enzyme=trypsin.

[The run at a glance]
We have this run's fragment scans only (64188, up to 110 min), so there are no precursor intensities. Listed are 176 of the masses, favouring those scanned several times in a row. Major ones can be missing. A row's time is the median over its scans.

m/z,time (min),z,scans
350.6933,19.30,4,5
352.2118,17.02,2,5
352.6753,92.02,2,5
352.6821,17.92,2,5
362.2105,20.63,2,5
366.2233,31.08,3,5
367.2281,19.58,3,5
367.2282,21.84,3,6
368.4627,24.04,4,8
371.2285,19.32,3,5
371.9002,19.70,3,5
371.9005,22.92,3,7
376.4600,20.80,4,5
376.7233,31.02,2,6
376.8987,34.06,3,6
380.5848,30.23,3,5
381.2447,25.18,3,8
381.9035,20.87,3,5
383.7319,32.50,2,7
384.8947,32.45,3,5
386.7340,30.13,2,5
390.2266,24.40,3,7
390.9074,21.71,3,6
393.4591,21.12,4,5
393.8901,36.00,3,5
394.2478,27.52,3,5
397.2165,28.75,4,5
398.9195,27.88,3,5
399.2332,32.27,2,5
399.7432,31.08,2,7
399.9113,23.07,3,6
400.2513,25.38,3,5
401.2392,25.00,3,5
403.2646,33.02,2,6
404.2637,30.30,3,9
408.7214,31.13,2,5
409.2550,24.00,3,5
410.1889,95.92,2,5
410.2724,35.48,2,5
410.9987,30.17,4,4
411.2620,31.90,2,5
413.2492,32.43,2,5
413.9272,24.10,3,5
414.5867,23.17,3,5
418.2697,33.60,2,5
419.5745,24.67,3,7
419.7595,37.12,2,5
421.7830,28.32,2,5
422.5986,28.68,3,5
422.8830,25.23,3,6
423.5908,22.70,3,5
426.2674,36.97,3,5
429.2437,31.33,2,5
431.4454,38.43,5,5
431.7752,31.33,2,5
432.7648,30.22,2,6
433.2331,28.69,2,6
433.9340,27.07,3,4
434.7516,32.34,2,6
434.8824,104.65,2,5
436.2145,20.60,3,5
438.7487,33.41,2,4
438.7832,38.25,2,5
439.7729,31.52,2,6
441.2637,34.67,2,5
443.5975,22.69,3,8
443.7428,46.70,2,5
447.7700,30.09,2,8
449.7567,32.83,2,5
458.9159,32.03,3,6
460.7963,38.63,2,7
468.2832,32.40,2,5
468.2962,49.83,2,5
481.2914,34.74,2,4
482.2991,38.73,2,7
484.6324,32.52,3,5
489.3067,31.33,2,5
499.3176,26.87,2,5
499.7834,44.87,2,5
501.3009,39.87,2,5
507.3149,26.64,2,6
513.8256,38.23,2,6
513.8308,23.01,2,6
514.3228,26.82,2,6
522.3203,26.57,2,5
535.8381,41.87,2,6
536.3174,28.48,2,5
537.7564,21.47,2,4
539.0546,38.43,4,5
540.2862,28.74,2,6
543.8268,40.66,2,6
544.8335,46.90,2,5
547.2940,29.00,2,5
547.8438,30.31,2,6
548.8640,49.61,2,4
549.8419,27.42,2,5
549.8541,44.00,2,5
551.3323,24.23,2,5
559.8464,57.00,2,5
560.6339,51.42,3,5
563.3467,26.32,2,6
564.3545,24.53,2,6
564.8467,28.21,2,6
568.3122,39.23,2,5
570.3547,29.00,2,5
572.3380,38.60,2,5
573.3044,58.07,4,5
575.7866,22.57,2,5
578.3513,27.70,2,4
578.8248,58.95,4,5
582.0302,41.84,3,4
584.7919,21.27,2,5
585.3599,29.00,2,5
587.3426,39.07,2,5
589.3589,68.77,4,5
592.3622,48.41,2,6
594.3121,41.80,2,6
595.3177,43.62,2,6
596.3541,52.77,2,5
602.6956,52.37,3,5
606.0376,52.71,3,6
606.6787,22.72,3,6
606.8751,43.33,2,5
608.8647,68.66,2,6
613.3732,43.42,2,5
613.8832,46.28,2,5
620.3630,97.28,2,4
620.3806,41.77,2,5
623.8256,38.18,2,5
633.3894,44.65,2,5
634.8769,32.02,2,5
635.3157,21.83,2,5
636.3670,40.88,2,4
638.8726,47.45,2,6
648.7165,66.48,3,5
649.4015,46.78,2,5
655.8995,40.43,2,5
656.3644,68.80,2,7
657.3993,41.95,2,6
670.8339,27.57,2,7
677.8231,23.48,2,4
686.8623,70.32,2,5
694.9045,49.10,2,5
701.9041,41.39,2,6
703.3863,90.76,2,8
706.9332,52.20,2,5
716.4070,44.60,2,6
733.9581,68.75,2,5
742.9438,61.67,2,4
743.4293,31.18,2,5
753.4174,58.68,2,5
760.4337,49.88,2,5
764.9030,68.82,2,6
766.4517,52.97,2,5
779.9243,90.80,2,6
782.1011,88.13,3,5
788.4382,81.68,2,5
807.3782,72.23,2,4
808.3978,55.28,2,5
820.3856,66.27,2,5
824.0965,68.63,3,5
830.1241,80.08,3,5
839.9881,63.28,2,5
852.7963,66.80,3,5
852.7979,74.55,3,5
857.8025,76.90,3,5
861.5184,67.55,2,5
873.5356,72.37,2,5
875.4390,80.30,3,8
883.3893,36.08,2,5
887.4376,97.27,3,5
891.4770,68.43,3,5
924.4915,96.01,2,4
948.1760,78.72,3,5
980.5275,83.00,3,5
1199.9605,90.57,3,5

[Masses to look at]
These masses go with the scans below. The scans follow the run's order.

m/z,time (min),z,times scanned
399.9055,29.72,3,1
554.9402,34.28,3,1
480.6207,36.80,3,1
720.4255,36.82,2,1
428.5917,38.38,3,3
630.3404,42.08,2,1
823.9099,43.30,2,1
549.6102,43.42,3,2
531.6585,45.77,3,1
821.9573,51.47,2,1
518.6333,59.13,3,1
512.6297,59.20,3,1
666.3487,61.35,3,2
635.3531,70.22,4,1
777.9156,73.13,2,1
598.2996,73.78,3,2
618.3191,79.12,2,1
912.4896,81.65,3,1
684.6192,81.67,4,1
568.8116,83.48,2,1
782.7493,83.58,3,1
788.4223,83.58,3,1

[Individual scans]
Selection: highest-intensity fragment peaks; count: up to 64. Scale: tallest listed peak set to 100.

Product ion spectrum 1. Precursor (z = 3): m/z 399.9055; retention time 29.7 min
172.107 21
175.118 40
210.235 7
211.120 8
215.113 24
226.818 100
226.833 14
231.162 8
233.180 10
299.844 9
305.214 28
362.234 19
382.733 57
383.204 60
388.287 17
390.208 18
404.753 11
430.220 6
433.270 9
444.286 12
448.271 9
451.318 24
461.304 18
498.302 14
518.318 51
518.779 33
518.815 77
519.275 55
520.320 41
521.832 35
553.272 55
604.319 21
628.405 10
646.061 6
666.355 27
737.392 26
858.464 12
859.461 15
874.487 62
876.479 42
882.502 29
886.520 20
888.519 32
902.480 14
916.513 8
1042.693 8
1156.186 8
Best candidate: [TMTpro]-RAIYSQR
Estimated probability: 99%
Other candidates: none in contention
Peak annotations: 175.118: y1 | 231.162: b1^2 | 305.214: tag ion | 390.208: y3 | 404.753: b4^2 | 448.271: b5^2 | 553.272: y4 | 628.405: b3-17 | 666.355: y5 | 737.392: y6

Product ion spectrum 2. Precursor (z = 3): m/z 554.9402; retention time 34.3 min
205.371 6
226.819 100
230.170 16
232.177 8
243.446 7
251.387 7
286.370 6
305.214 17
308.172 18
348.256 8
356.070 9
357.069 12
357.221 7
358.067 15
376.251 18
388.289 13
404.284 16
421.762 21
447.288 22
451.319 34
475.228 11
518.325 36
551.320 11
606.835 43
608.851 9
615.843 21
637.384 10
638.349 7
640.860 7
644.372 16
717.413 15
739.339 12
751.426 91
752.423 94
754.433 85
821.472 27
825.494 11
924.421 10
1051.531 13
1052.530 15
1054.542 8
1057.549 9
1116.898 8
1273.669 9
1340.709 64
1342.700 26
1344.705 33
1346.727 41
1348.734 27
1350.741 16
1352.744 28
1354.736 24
Best candidate: [TMTpro]-VM[Oxidation]STGQTYNADR
Estimated probability: 90%
Other candidates: none in contention
Peak annotations: 305.214: tag ion | 404.284: b1 | 475.228: y4 | 551.320: b2 | 638.349: b3 | 739.339: y6 | 924.421: y8

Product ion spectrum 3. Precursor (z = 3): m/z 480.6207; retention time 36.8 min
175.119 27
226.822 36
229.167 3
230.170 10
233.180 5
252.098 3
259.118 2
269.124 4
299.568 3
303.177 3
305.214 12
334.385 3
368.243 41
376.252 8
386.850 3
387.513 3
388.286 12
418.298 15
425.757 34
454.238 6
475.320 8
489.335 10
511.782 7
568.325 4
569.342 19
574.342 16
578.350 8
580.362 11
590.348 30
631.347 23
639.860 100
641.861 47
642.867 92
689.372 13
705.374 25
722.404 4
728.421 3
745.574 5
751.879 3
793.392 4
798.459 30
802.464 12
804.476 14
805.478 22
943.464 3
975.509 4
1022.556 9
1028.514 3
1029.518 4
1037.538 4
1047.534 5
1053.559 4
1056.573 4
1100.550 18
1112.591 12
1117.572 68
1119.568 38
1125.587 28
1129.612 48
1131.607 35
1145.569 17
Best candidate: [TMTpro]-LGDDK[TMTpro]QR
Estimated probability: 99%
Other candidates: none in contention
Peak annotations: 175.119: y1 | 303.177: y2 | 305.214: tag ion | 368.243: y3^2 | 418.298: b1 | 425.757: y4^2 | 475.320: b2 | 511.782: y6^2 | 569.342: b5^2 | 590.348: b3 | 705.374: b4 | 1022.556: y6

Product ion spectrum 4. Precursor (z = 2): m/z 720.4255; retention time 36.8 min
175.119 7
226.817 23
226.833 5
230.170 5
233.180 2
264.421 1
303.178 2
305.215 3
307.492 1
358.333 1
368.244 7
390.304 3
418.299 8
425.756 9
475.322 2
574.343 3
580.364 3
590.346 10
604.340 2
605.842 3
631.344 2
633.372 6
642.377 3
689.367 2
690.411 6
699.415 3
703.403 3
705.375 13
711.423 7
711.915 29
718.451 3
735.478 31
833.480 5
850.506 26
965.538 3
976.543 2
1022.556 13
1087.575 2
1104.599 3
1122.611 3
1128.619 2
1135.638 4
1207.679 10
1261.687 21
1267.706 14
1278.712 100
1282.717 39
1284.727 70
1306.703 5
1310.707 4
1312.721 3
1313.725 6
The same neutral mass as scan 3, in a different charge state and at about the same time. Shared peaks include that scan's b1, b2, b3, b4, y1, y2, y4^2 and y6.
Best candidate: [TMTpro]-LGDDK[TMTpro]QR
Estimated probability: 99%
Other candidates: none in contention
Peak annotations: 175.119: y1 | 303.178: y2 | 305.215: tag ion | 390.304: a1 | 418.299: b1 | 425.756: y4^2 | 475.322: b2 | 590.346: b3 | 633.372: b6^2 | 705.375: b4 | 711.423: precursor-18^2 | 711.915: precursor-17^2 | 718.451: y3-17 | 735.478: y3 | 833.480: y4-17 | 850.506: y4 | 965.538: y5 | 1022.556: y6

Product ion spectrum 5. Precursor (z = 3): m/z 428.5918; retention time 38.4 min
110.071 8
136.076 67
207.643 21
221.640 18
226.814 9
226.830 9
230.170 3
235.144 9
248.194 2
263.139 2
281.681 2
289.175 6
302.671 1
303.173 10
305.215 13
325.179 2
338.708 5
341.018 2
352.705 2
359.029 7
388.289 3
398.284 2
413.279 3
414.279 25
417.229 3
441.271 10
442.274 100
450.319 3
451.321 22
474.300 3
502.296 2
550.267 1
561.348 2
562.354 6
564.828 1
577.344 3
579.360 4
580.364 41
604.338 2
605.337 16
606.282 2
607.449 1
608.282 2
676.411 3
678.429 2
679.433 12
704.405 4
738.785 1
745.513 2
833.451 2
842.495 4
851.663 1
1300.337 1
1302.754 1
Best candidate: unassigned

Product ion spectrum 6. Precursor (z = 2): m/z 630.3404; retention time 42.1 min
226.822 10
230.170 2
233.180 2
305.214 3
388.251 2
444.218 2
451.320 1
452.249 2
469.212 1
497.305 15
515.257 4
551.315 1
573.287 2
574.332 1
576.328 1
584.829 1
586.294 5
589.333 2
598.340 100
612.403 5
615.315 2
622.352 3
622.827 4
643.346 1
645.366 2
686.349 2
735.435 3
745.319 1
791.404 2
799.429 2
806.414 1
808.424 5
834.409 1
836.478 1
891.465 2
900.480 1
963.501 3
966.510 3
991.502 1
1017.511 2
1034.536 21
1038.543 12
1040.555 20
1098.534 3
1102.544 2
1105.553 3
Best candidate: [TMTpro]-M[Oxidation]YALTQGR
Estimated probability: 90%
Other candidates: none in contention
Peak annotations: 305.214: tag ion | 444.218: y4-17 | 452.249: b1 | 551.315: b2-64 | 574.332: y5 | 598.340: precursor-64^2 | 615.315: b2 | 622.352: b3-64 | 645.366: y6 | 686.349: b3 | 735.435: b4-64 | 791.404: y7-17 | 799.429: b4 | 808.424: y7 | 836.478: b5-64 | 900.480: b5

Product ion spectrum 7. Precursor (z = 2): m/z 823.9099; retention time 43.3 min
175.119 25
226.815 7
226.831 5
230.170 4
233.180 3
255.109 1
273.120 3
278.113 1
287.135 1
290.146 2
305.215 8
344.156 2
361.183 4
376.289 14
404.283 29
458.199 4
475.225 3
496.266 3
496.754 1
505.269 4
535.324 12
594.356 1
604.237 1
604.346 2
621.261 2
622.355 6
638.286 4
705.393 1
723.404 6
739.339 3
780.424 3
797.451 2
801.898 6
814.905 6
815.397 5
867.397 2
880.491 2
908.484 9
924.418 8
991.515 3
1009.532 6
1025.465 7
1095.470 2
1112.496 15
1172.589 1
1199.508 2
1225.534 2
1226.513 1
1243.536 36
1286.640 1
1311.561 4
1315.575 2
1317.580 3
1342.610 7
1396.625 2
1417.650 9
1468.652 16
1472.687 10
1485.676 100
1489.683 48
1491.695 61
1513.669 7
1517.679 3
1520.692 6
Against scan 2, the neutral mass is about 15.99 Da lighter. Shared peaks include that scan's b1, y4, y6 and y8. Moved by the same mass: scan 2's b2 to 535.324, b3 to 622.355.
Best candidate: [TMTpro]-VMSTGQTYNADR
Estimated probability: 99%
Other candidates: none in contention
Peak annotations: 175.119: y1 | 273.120: y2-17 | 278.113: int. YN | 287.135: int. TGQ | 290.146: y2 | 305.215: tag ion | 344.156: y3-17 | 361.183: y3 | 376.289: a1 | 404.283: b1 | 458.199: y4-17 | 475.225: y4 | 535.324: b2 | 594.356: a3 | 604.346: b3-18 | 621.261: y5-17 | 622.355: b3 | 638.286: y5 | 705.393: b4-18 | 723.404: b4 | 739.339: y6 | 780.424: b5 | 814.905: precursor-18^2 | 815.397: precursor-17^2 | 867.397: y7 | 880.491: a6 | 908.484: b6 | 924.418: y8 | 991.515: b7-18 | 1009.532: b7 | 1025.465: y9 | 1095.470: y10-17 | 1112.496: y10 | 1172.589: b8 | 1225.534: y11-18 | 1226.513: y11-17 | 1243.536: y11 | 1286.640: b9

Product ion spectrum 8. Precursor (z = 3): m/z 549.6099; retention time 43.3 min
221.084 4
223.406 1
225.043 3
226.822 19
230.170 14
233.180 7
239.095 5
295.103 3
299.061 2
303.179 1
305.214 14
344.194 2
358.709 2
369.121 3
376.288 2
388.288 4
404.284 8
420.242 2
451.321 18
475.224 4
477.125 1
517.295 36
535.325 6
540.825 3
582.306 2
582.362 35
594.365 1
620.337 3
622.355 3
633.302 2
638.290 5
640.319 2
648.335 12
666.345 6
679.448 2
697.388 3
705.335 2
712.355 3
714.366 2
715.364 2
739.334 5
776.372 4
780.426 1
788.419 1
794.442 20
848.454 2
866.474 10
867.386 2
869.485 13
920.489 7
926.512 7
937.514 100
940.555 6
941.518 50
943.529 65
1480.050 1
The same neutral mass as scan 7, in a different charge state and at about the same time. The peaks in common include scan 7's b1, b2, b3, b5, y4, y5, y6 and y7.
Best candidate: [TMTpro]-VMSTGQTYNADR
Estimated probability: 90%
Other candidates: none in contention
Peak annotations: 305.214: tag ion | 376.288: a1 | 404.284: b1 | 475.224: y4 | 535.325: b2 | 594.365: a3 | 622.355: b3 | 638.290: y5 | 739.334: y6 | 780.426: b5 | 867.386: y7

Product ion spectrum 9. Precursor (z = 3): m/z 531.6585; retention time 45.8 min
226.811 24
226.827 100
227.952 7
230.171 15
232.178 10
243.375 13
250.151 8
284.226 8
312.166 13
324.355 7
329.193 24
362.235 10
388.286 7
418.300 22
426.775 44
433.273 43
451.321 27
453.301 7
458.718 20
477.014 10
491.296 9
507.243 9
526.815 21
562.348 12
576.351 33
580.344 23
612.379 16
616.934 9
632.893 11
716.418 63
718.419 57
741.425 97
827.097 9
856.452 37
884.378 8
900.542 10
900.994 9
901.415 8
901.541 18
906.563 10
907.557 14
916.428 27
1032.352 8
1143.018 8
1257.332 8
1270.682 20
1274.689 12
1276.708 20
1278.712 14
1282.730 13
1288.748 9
Best candidate: [TMTpro]-K[TMTpro]N[Deamidated]EAVLPGR
Estimated probability: 99%
Other candidates: none in contention
Peak annotations: 312.166: y3-17 | 329.193: y3 | 426.775: b2^2 | 491.296: b3^2 | 526.815: b4^2 | 576.351: b5^2 | 612.379: y6 | 632.893: b6^2 | 741.425: y7 | 856.452: y8

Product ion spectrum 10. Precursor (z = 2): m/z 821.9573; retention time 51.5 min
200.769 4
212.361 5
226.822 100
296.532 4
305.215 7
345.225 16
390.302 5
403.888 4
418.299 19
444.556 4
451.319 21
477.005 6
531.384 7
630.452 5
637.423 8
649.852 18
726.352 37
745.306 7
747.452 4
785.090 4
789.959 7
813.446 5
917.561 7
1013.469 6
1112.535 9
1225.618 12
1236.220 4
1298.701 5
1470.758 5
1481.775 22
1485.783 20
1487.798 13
Best candidate: [TMTpro]-IIVATDHEDVAR
Estimated probability: 90%
Other candidates: none in contention
Peak annotations: 305.215: tag ion | 345.225: y3 | 390.302: a1 | 418.299: b1 | 531.384: b2 | 630.452: b3 | 649.852: b9^2 | 726.352: y6 | 813.446: precursor-17^2 | 917.561: b6 | 1013.469: y9 | 1112.535: y10 | 1225.618: y11 | 1298.701: b9

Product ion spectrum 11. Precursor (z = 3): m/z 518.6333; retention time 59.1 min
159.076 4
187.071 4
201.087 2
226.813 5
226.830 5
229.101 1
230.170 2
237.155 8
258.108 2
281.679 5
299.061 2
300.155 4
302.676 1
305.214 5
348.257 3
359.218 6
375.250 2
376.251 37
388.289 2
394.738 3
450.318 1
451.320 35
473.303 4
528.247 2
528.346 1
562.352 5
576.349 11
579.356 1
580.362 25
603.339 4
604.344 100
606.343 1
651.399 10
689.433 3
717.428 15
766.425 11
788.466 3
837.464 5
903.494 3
Best candidate: [TMTpro]-APMIADAEK[TMTpro]
Estimated probability: 99%
Other candidates: none in contention
Peak annotations: 159.076: int. AD-28 | 187.071: int. AD | 201.087: int. AE | 229.101: int. PM | 258.108: int. ADA | 281.679: y2-18^2 | 300.155: int. IAD | 305.214: tag ion | 348.257: a1 | 376.251: b1 | 451.320: y1 | 473.303: b2 | 528.247: int. PMIAD | 562.352: y2-18 | 576.349: a3 | 580.362: y2 | 604.344: b3 | 651.399: y3 | 689.433: a4 | 717.428: b4 | 766.425: y4 | 788.466: b5 | 837.464: y5 | 903.494: b6

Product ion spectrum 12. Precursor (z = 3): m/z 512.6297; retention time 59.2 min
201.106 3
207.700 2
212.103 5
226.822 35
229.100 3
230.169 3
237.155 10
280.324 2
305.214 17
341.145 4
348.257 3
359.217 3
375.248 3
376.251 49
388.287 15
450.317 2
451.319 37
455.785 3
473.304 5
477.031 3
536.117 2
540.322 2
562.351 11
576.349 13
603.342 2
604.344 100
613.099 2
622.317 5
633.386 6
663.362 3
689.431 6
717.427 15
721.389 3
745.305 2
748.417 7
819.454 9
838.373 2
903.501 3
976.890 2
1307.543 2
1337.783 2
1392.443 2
Relative to scan 11, the neutral mass is about 18.01 Da lighter. The peaks in common include that scan's b1, b2, b3, b4 and y1. Shifted by that mass: that scan's y2 to 562.351, y3 to 633.386, y4 to 748.417, y5 to 819.454.
Best candidate: [TMTpro]-APMIADAE[Dehydrated]K[TMTpro]
Estimated probability: 85%
Other candidates: none in contention
Peak annotations: 201.106: int. PM-28 | 229.100: int. PM | 305.214: tag ion | 348.257: a1 | 376.251: b1 | 451.319: y1 | 473.304: b2 | 562.351: y2 | 576.349: a3 | 604.344: b3 | 633.386: y3 | 689.431: a4 | 717.427: b4 | 748.417: y4 | 819.454: y5

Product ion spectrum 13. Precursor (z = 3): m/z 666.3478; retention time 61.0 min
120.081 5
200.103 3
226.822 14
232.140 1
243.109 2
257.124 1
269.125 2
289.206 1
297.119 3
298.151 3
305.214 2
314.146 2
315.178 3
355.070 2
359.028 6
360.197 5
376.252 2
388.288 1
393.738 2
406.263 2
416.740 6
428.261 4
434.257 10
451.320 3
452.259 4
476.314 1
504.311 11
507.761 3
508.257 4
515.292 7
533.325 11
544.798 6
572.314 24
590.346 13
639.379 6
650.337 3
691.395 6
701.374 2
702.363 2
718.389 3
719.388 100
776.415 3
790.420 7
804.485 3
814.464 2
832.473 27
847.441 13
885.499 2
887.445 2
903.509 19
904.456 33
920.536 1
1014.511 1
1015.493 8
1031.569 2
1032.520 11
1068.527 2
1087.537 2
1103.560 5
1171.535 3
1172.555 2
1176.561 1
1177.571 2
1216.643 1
Best candidate: unidentified

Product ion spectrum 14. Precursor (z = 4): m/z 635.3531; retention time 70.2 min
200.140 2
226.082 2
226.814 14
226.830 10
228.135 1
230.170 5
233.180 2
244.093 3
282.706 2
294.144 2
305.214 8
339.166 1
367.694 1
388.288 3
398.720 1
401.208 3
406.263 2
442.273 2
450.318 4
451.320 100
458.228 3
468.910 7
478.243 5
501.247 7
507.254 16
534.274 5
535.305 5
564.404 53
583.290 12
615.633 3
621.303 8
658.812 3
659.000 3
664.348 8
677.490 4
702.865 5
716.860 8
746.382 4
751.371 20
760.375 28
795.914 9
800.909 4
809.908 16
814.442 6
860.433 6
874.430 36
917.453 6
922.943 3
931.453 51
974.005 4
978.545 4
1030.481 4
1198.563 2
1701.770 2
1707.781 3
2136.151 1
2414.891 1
Best candidate: [TMTpro]-TEEHNDRFVSVENLLK[TMTpro]
Estimated probability: 99%
Other candidates: none in contention
Peak annotations: 200.140: int. NL-28 | 226.082: int. EN-18 | 228.135: int. NL | 244.093: int. EN | 282.706: y2^2 | 305.214: tag ion | 401.208: b4^2 | 406.263: b1 | 451.320: y1 | 458.228: b5^2 | 478.243: b9^3 | 507.254: b10^3 | 535.305: b2 | 564.404: y2 | 583.290: b12^3 | 621.303: b13^3 | 658.812: b8-17^2 | 659.000: b14^3 | 664.348: b3 | 677.490: y3 | 716.860: b9^2 | 751.371: b10-18^2 | 760.375: b10^2 | 800.909: b11-18^2 | 809.908: b11^2 | 874.430: b12^2 | 922.943: b13-17^2 | 931.453: b13^2 | 1030.481: b6

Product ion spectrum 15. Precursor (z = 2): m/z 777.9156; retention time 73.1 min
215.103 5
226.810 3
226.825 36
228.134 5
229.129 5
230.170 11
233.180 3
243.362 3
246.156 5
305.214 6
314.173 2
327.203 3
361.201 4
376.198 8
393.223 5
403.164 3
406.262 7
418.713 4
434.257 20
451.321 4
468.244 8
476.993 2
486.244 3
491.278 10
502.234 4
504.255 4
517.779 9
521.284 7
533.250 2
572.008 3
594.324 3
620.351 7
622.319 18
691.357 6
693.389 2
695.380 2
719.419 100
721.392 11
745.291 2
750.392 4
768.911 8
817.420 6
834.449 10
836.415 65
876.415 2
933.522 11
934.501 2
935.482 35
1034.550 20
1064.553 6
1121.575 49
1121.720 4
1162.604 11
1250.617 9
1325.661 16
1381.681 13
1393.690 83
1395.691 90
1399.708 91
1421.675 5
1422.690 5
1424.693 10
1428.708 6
Best candidate: [TMTpro]-EGMVDVVQFAR
Estimated probability: 99%
Other candidates: none in contention
Peak annotations: 215.103: int. VD | 228.134: int. VQ | 229.129: y2-17 | 246.156: y2 | 305.214: tag ion | 314.173: int. VDV | 327.203: int. VVQ | 376.198: y3-17 | 393.223: y3 | 403.164: int. GMVD | 406.262: a1 | 434.257: b1 | 491.278: b2 | 504.255: y4-17 | 521.284: y4 | 594.324: a3 | 620.351: y5 | 622.319: b3 | 693.389: a4 | 719.419: y6 | 721.392: b4 | 768.911: precursor-18^2 | 817.420: y7-17 | 834.449: y7 | 836.415: b5 | 933.522: y8 | 935.482: b6 | 1034.550: b7 | 1064.553: y9 | 1121.575: y10 | 1162.604: b8

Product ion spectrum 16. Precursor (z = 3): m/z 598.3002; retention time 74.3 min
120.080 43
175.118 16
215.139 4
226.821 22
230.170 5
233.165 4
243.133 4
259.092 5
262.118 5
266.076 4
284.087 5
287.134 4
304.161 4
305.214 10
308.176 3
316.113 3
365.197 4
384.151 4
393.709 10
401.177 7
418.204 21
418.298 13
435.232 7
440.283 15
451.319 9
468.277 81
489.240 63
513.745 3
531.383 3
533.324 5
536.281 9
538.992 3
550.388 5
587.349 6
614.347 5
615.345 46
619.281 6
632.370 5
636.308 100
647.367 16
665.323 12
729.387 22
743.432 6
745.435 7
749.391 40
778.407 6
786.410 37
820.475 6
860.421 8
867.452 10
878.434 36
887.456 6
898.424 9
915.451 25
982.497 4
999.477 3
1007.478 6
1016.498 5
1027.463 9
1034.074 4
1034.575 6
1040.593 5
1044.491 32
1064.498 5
Best candidate: [TMTpro]-YFNGEELFANER
Estimated probability: 99%
Other candidates: none in contention
Peak annotations: 120.080: F immonium | 175.118: y1 | 215.139: int. EL-28 | 243.133: int. EL | 259.092: int. EE | 262.118: int. FN | 287.134: y2-17 | 304.161: y2 | 305.214: tag ion | 316.113: int. GEE | 401.177: y3-17 | 418.204: y3 | 440.283: a1 | 468.277: b1 | 489.240: y4 | 587.349: a2 | 615.345: b2 | 619.281: y5-17 | 636.308: y5 | 729.387: b3 | 749.391: y6 | 786.410: b4 | 860.421: y7-18 | 878.434: y7 | 887.456: a5 | 898.424: b5-17 | 915.451: b5 | 1007.478: y8 | 1016.498: a6 | 1027.463: b6-17 | 1044.491: b6 | 1064.498: y9

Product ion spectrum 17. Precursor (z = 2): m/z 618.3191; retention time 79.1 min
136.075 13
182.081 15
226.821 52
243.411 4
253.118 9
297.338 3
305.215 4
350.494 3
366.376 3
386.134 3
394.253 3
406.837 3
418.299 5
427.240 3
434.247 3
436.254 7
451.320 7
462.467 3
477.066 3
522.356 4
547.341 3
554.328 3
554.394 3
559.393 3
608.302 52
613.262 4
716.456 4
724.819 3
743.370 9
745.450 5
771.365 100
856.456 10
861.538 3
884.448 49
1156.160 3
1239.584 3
Best candidate: [TMTpro]-MGDYIVAY
Estimated probability: 99%
Other candidates: none in contention
Peak annotations: 136.075: Y immonium | 182.081: y1 | 253.118: y2 | 305.215: tag ion | 436.254: b1 | 608.302: b3 | 743.370: a4 | 771.365: b4 | 856.456: a5 | 884.448: b5

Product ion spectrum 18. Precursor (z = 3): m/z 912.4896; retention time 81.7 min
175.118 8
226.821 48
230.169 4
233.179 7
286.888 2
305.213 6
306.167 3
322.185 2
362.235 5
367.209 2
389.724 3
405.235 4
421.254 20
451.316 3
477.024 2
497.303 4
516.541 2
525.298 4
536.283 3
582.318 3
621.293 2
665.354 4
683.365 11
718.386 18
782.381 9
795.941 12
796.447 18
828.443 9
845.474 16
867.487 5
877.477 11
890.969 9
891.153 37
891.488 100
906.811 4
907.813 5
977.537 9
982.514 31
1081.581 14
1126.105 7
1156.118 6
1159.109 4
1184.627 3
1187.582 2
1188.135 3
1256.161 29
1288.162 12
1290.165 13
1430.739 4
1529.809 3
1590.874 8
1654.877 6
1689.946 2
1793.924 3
Best candidate: [TMTpro]-GYGTLADVPEK[TMTpro]VDM[Oxidation]VDVFR
Estimated probability: 99%
Other candidates: none in contention
Peak annotations: 175.118: y1 | 305.213: tag ion | 322.185: y2 | 362.235: b1 | 421.254: y3 | 497.303: a2 | 525.298: b2 | 536.283: y4 | 582.318: b3 | 665.354: b4-18 | 683.365: b4 | 718.386: y6-64 | 782.381: y6 | 796.447: b5 | 845.474: y12-64^2 | 867.487: b6 | 877.477: y12^2 | 891.153: precursor-64^3 | 891.488: precursor-64^3 iso1 | 906.811: precursor-17^3 | 977.537: b13^2 | 982.514: b7 | 1081.581: b8 | 1590.874: y11-64 | 1654.877: y11 | 1689.946: y12-64

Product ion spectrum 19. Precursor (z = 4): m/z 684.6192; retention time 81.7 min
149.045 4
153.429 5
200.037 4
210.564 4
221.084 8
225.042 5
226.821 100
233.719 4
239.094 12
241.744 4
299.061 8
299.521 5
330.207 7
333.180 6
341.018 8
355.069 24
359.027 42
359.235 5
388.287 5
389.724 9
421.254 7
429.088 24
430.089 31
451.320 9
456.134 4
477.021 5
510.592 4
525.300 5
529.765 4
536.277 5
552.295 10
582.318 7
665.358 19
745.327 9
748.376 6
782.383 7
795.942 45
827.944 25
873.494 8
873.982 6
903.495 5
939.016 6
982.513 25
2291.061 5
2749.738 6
The same neutral mass as scan 18, in a different charge state and at about the same time. Recurring here: that scan's b2, b3, b7, y3, y4 and y6.
Best candidate: [TMTpro]-GYGTLADVPEK[TMTpro]VDM[Oxidation]VDVFR
Estimated probability: 90%
Other candidates: none in contention
Peak annotations: 421.254: y3 | 525.300: b2 | 536.277: y4 | 552.295: y11^3 | 582.318: b3 | 665.358: b4-18 | 782.383: y6 | 795.942: y11-64^2 | 827.944: y11^2 | 982.513: b7

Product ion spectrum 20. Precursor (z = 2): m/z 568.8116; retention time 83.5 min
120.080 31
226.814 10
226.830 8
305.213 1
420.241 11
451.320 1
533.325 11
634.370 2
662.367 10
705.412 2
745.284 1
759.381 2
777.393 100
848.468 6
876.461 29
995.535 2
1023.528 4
Best candidate: no reliable match

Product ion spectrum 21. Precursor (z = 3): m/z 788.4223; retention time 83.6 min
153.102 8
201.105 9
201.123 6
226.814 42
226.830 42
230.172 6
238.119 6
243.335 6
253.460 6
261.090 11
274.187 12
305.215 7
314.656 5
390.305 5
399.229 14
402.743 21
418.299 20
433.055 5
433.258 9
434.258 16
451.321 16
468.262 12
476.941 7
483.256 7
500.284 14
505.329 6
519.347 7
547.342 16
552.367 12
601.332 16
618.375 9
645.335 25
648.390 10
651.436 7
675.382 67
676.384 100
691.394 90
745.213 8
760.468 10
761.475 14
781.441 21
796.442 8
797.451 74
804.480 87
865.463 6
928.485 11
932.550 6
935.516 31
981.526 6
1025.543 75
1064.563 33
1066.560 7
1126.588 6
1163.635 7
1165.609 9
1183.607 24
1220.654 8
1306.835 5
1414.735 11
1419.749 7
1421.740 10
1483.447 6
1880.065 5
Best candidate: [TMTpro]-ISADIMEVGTPM[Oxidation]PVTPEVR selected as M+1
Estimated probability: 55%
Other candidates: [TMTpro]-ISADIM[Oxidation]EVGTPMPVTPEVR selected as M+1 - 20%; [TMTpro]-ISADIMEVGTP[Oxidation]MPVTPEVR selected as M+1 - 15%
Peak annotations for the first candidate: 274.187: y2 | 305.215: tag ion | 390.305: a1 | 399.229: y7^2 | 418.299: b1 | 483.256: y4-17 | 500.284: y4 | 505.329: b2 | 601.332: y5 | 691.394: b4 | 797.451: y7 | 804.480: b5 | 935.516: b6 | 1064.563: b7 | 1163.635: b8 | 1220.654: b9

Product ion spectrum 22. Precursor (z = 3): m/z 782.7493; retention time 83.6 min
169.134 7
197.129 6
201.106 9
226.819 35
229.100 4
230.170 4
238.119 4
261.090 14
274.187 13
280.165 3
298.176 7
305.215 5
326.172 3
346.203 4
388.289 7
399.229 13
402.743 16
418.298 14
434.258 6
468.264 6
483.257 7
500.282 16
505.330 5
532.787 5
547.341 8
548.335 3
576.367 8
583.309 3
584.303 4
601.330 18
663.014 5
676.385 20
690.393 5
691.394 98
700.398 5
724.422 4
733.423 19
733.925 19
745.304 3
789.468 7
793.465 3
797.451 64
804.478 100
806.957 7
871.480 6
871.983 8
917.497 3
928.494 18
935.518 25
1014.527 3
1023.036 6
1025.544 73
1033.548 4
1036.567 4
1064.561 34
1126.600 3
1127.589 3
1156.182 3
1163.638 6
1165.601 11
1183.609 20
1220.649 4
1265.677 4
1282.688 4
Best candidate: [TMTpro]-ISADIMEVGTPMPVTPEVR
Estimated probability: 99%
Other candidates: none in contention
Peak annotations: 169.134: int. PV-28 | 197.129: int. PV | 201.106: int. PM-28 | 229.100: int. PM | 261.090: int. ME | 274.187: y2 | 280.165: int. PVT-18 | 298.176: int. PVT | 305.215: tag ion | 326.172: int. PEV | 399.229: y7^2 | 418.298: b1 | 483.257: y4-17 | 500.282: y4 | 505.330: b2 | 576.367: b3 | 584.303: y5-17 | 601.330: y5 | 691.394: b4 | 700.398: y6 | 797.451: y7 | 804.478: b5 | 928.494: y8 | 935.518: b6 | 1025.544: y9 | 1036.567: a7 | 1064.561: b7 | 1126.600: y10 | 1163.638: b8 | 1165.601: y11-18 | 1183.609: y11 | 1220.649: b9 | 1282.688: y12

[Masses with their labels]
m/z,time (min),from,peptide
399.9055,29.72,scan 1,[TMTpro]-RAIYSQR
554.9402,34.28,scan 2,[TMTpro]-VM[Oxidation]STGQTYNADR
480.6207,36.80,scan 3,[TMTpro]-LGDDK[TMTpro]QR
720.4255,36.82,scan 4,[TMTpro]-LGDDK[TMTpro]QR
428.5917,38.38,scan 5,unlabelled
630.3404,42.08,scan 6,[TMTpro]-M[Oxidation]YALTQGR
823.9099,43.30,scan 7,[TMTpro]-VMSTGQTYNADR
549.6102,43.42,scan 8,[TMTpro]-VMSTGQTYNADR
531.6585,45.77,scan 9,[TMTpro]-K[TMTpro]N[Deamidated]EAVLPGR
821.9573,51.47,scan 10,[TMTpro]-IIVATDHEDVAR
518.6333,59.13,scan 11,[TMTpro]-APMIADAEK[TMTpro]
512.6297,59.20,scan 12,[TMTpro]-APMIADAE[Dehydrated]K[TMTpro]
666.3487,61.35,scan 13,unlabelled
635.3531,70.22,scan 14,[TMTpro]-TEEHNDRFVSVENLLK[TMTpro]
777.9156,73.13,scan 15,[TMTpro]-EGMVDVVQFAR
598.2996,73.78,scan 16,[TMTpro]-YFNGEELFANER
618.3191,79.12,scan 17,[TMTpro]-MGDYIVAY
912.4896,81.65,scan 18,[TMTpro]-GYGTLADVPEK[TMTpro]VDM[Oxidation]VDVFR
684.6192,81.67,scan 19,[TMTpro]-GYGTLADVPEK[TMTpro]VDM[Oxidation]VDVFR
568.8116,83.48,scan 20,unlabelled
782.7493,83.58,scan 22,[TMTpro]-ISADIMEVGTPMPVTPEVR
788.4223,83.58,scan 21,[TMTpro]-ISADIMEVGTPM[Oxidation]PVTPEVR selected as M+1 (site uncertain)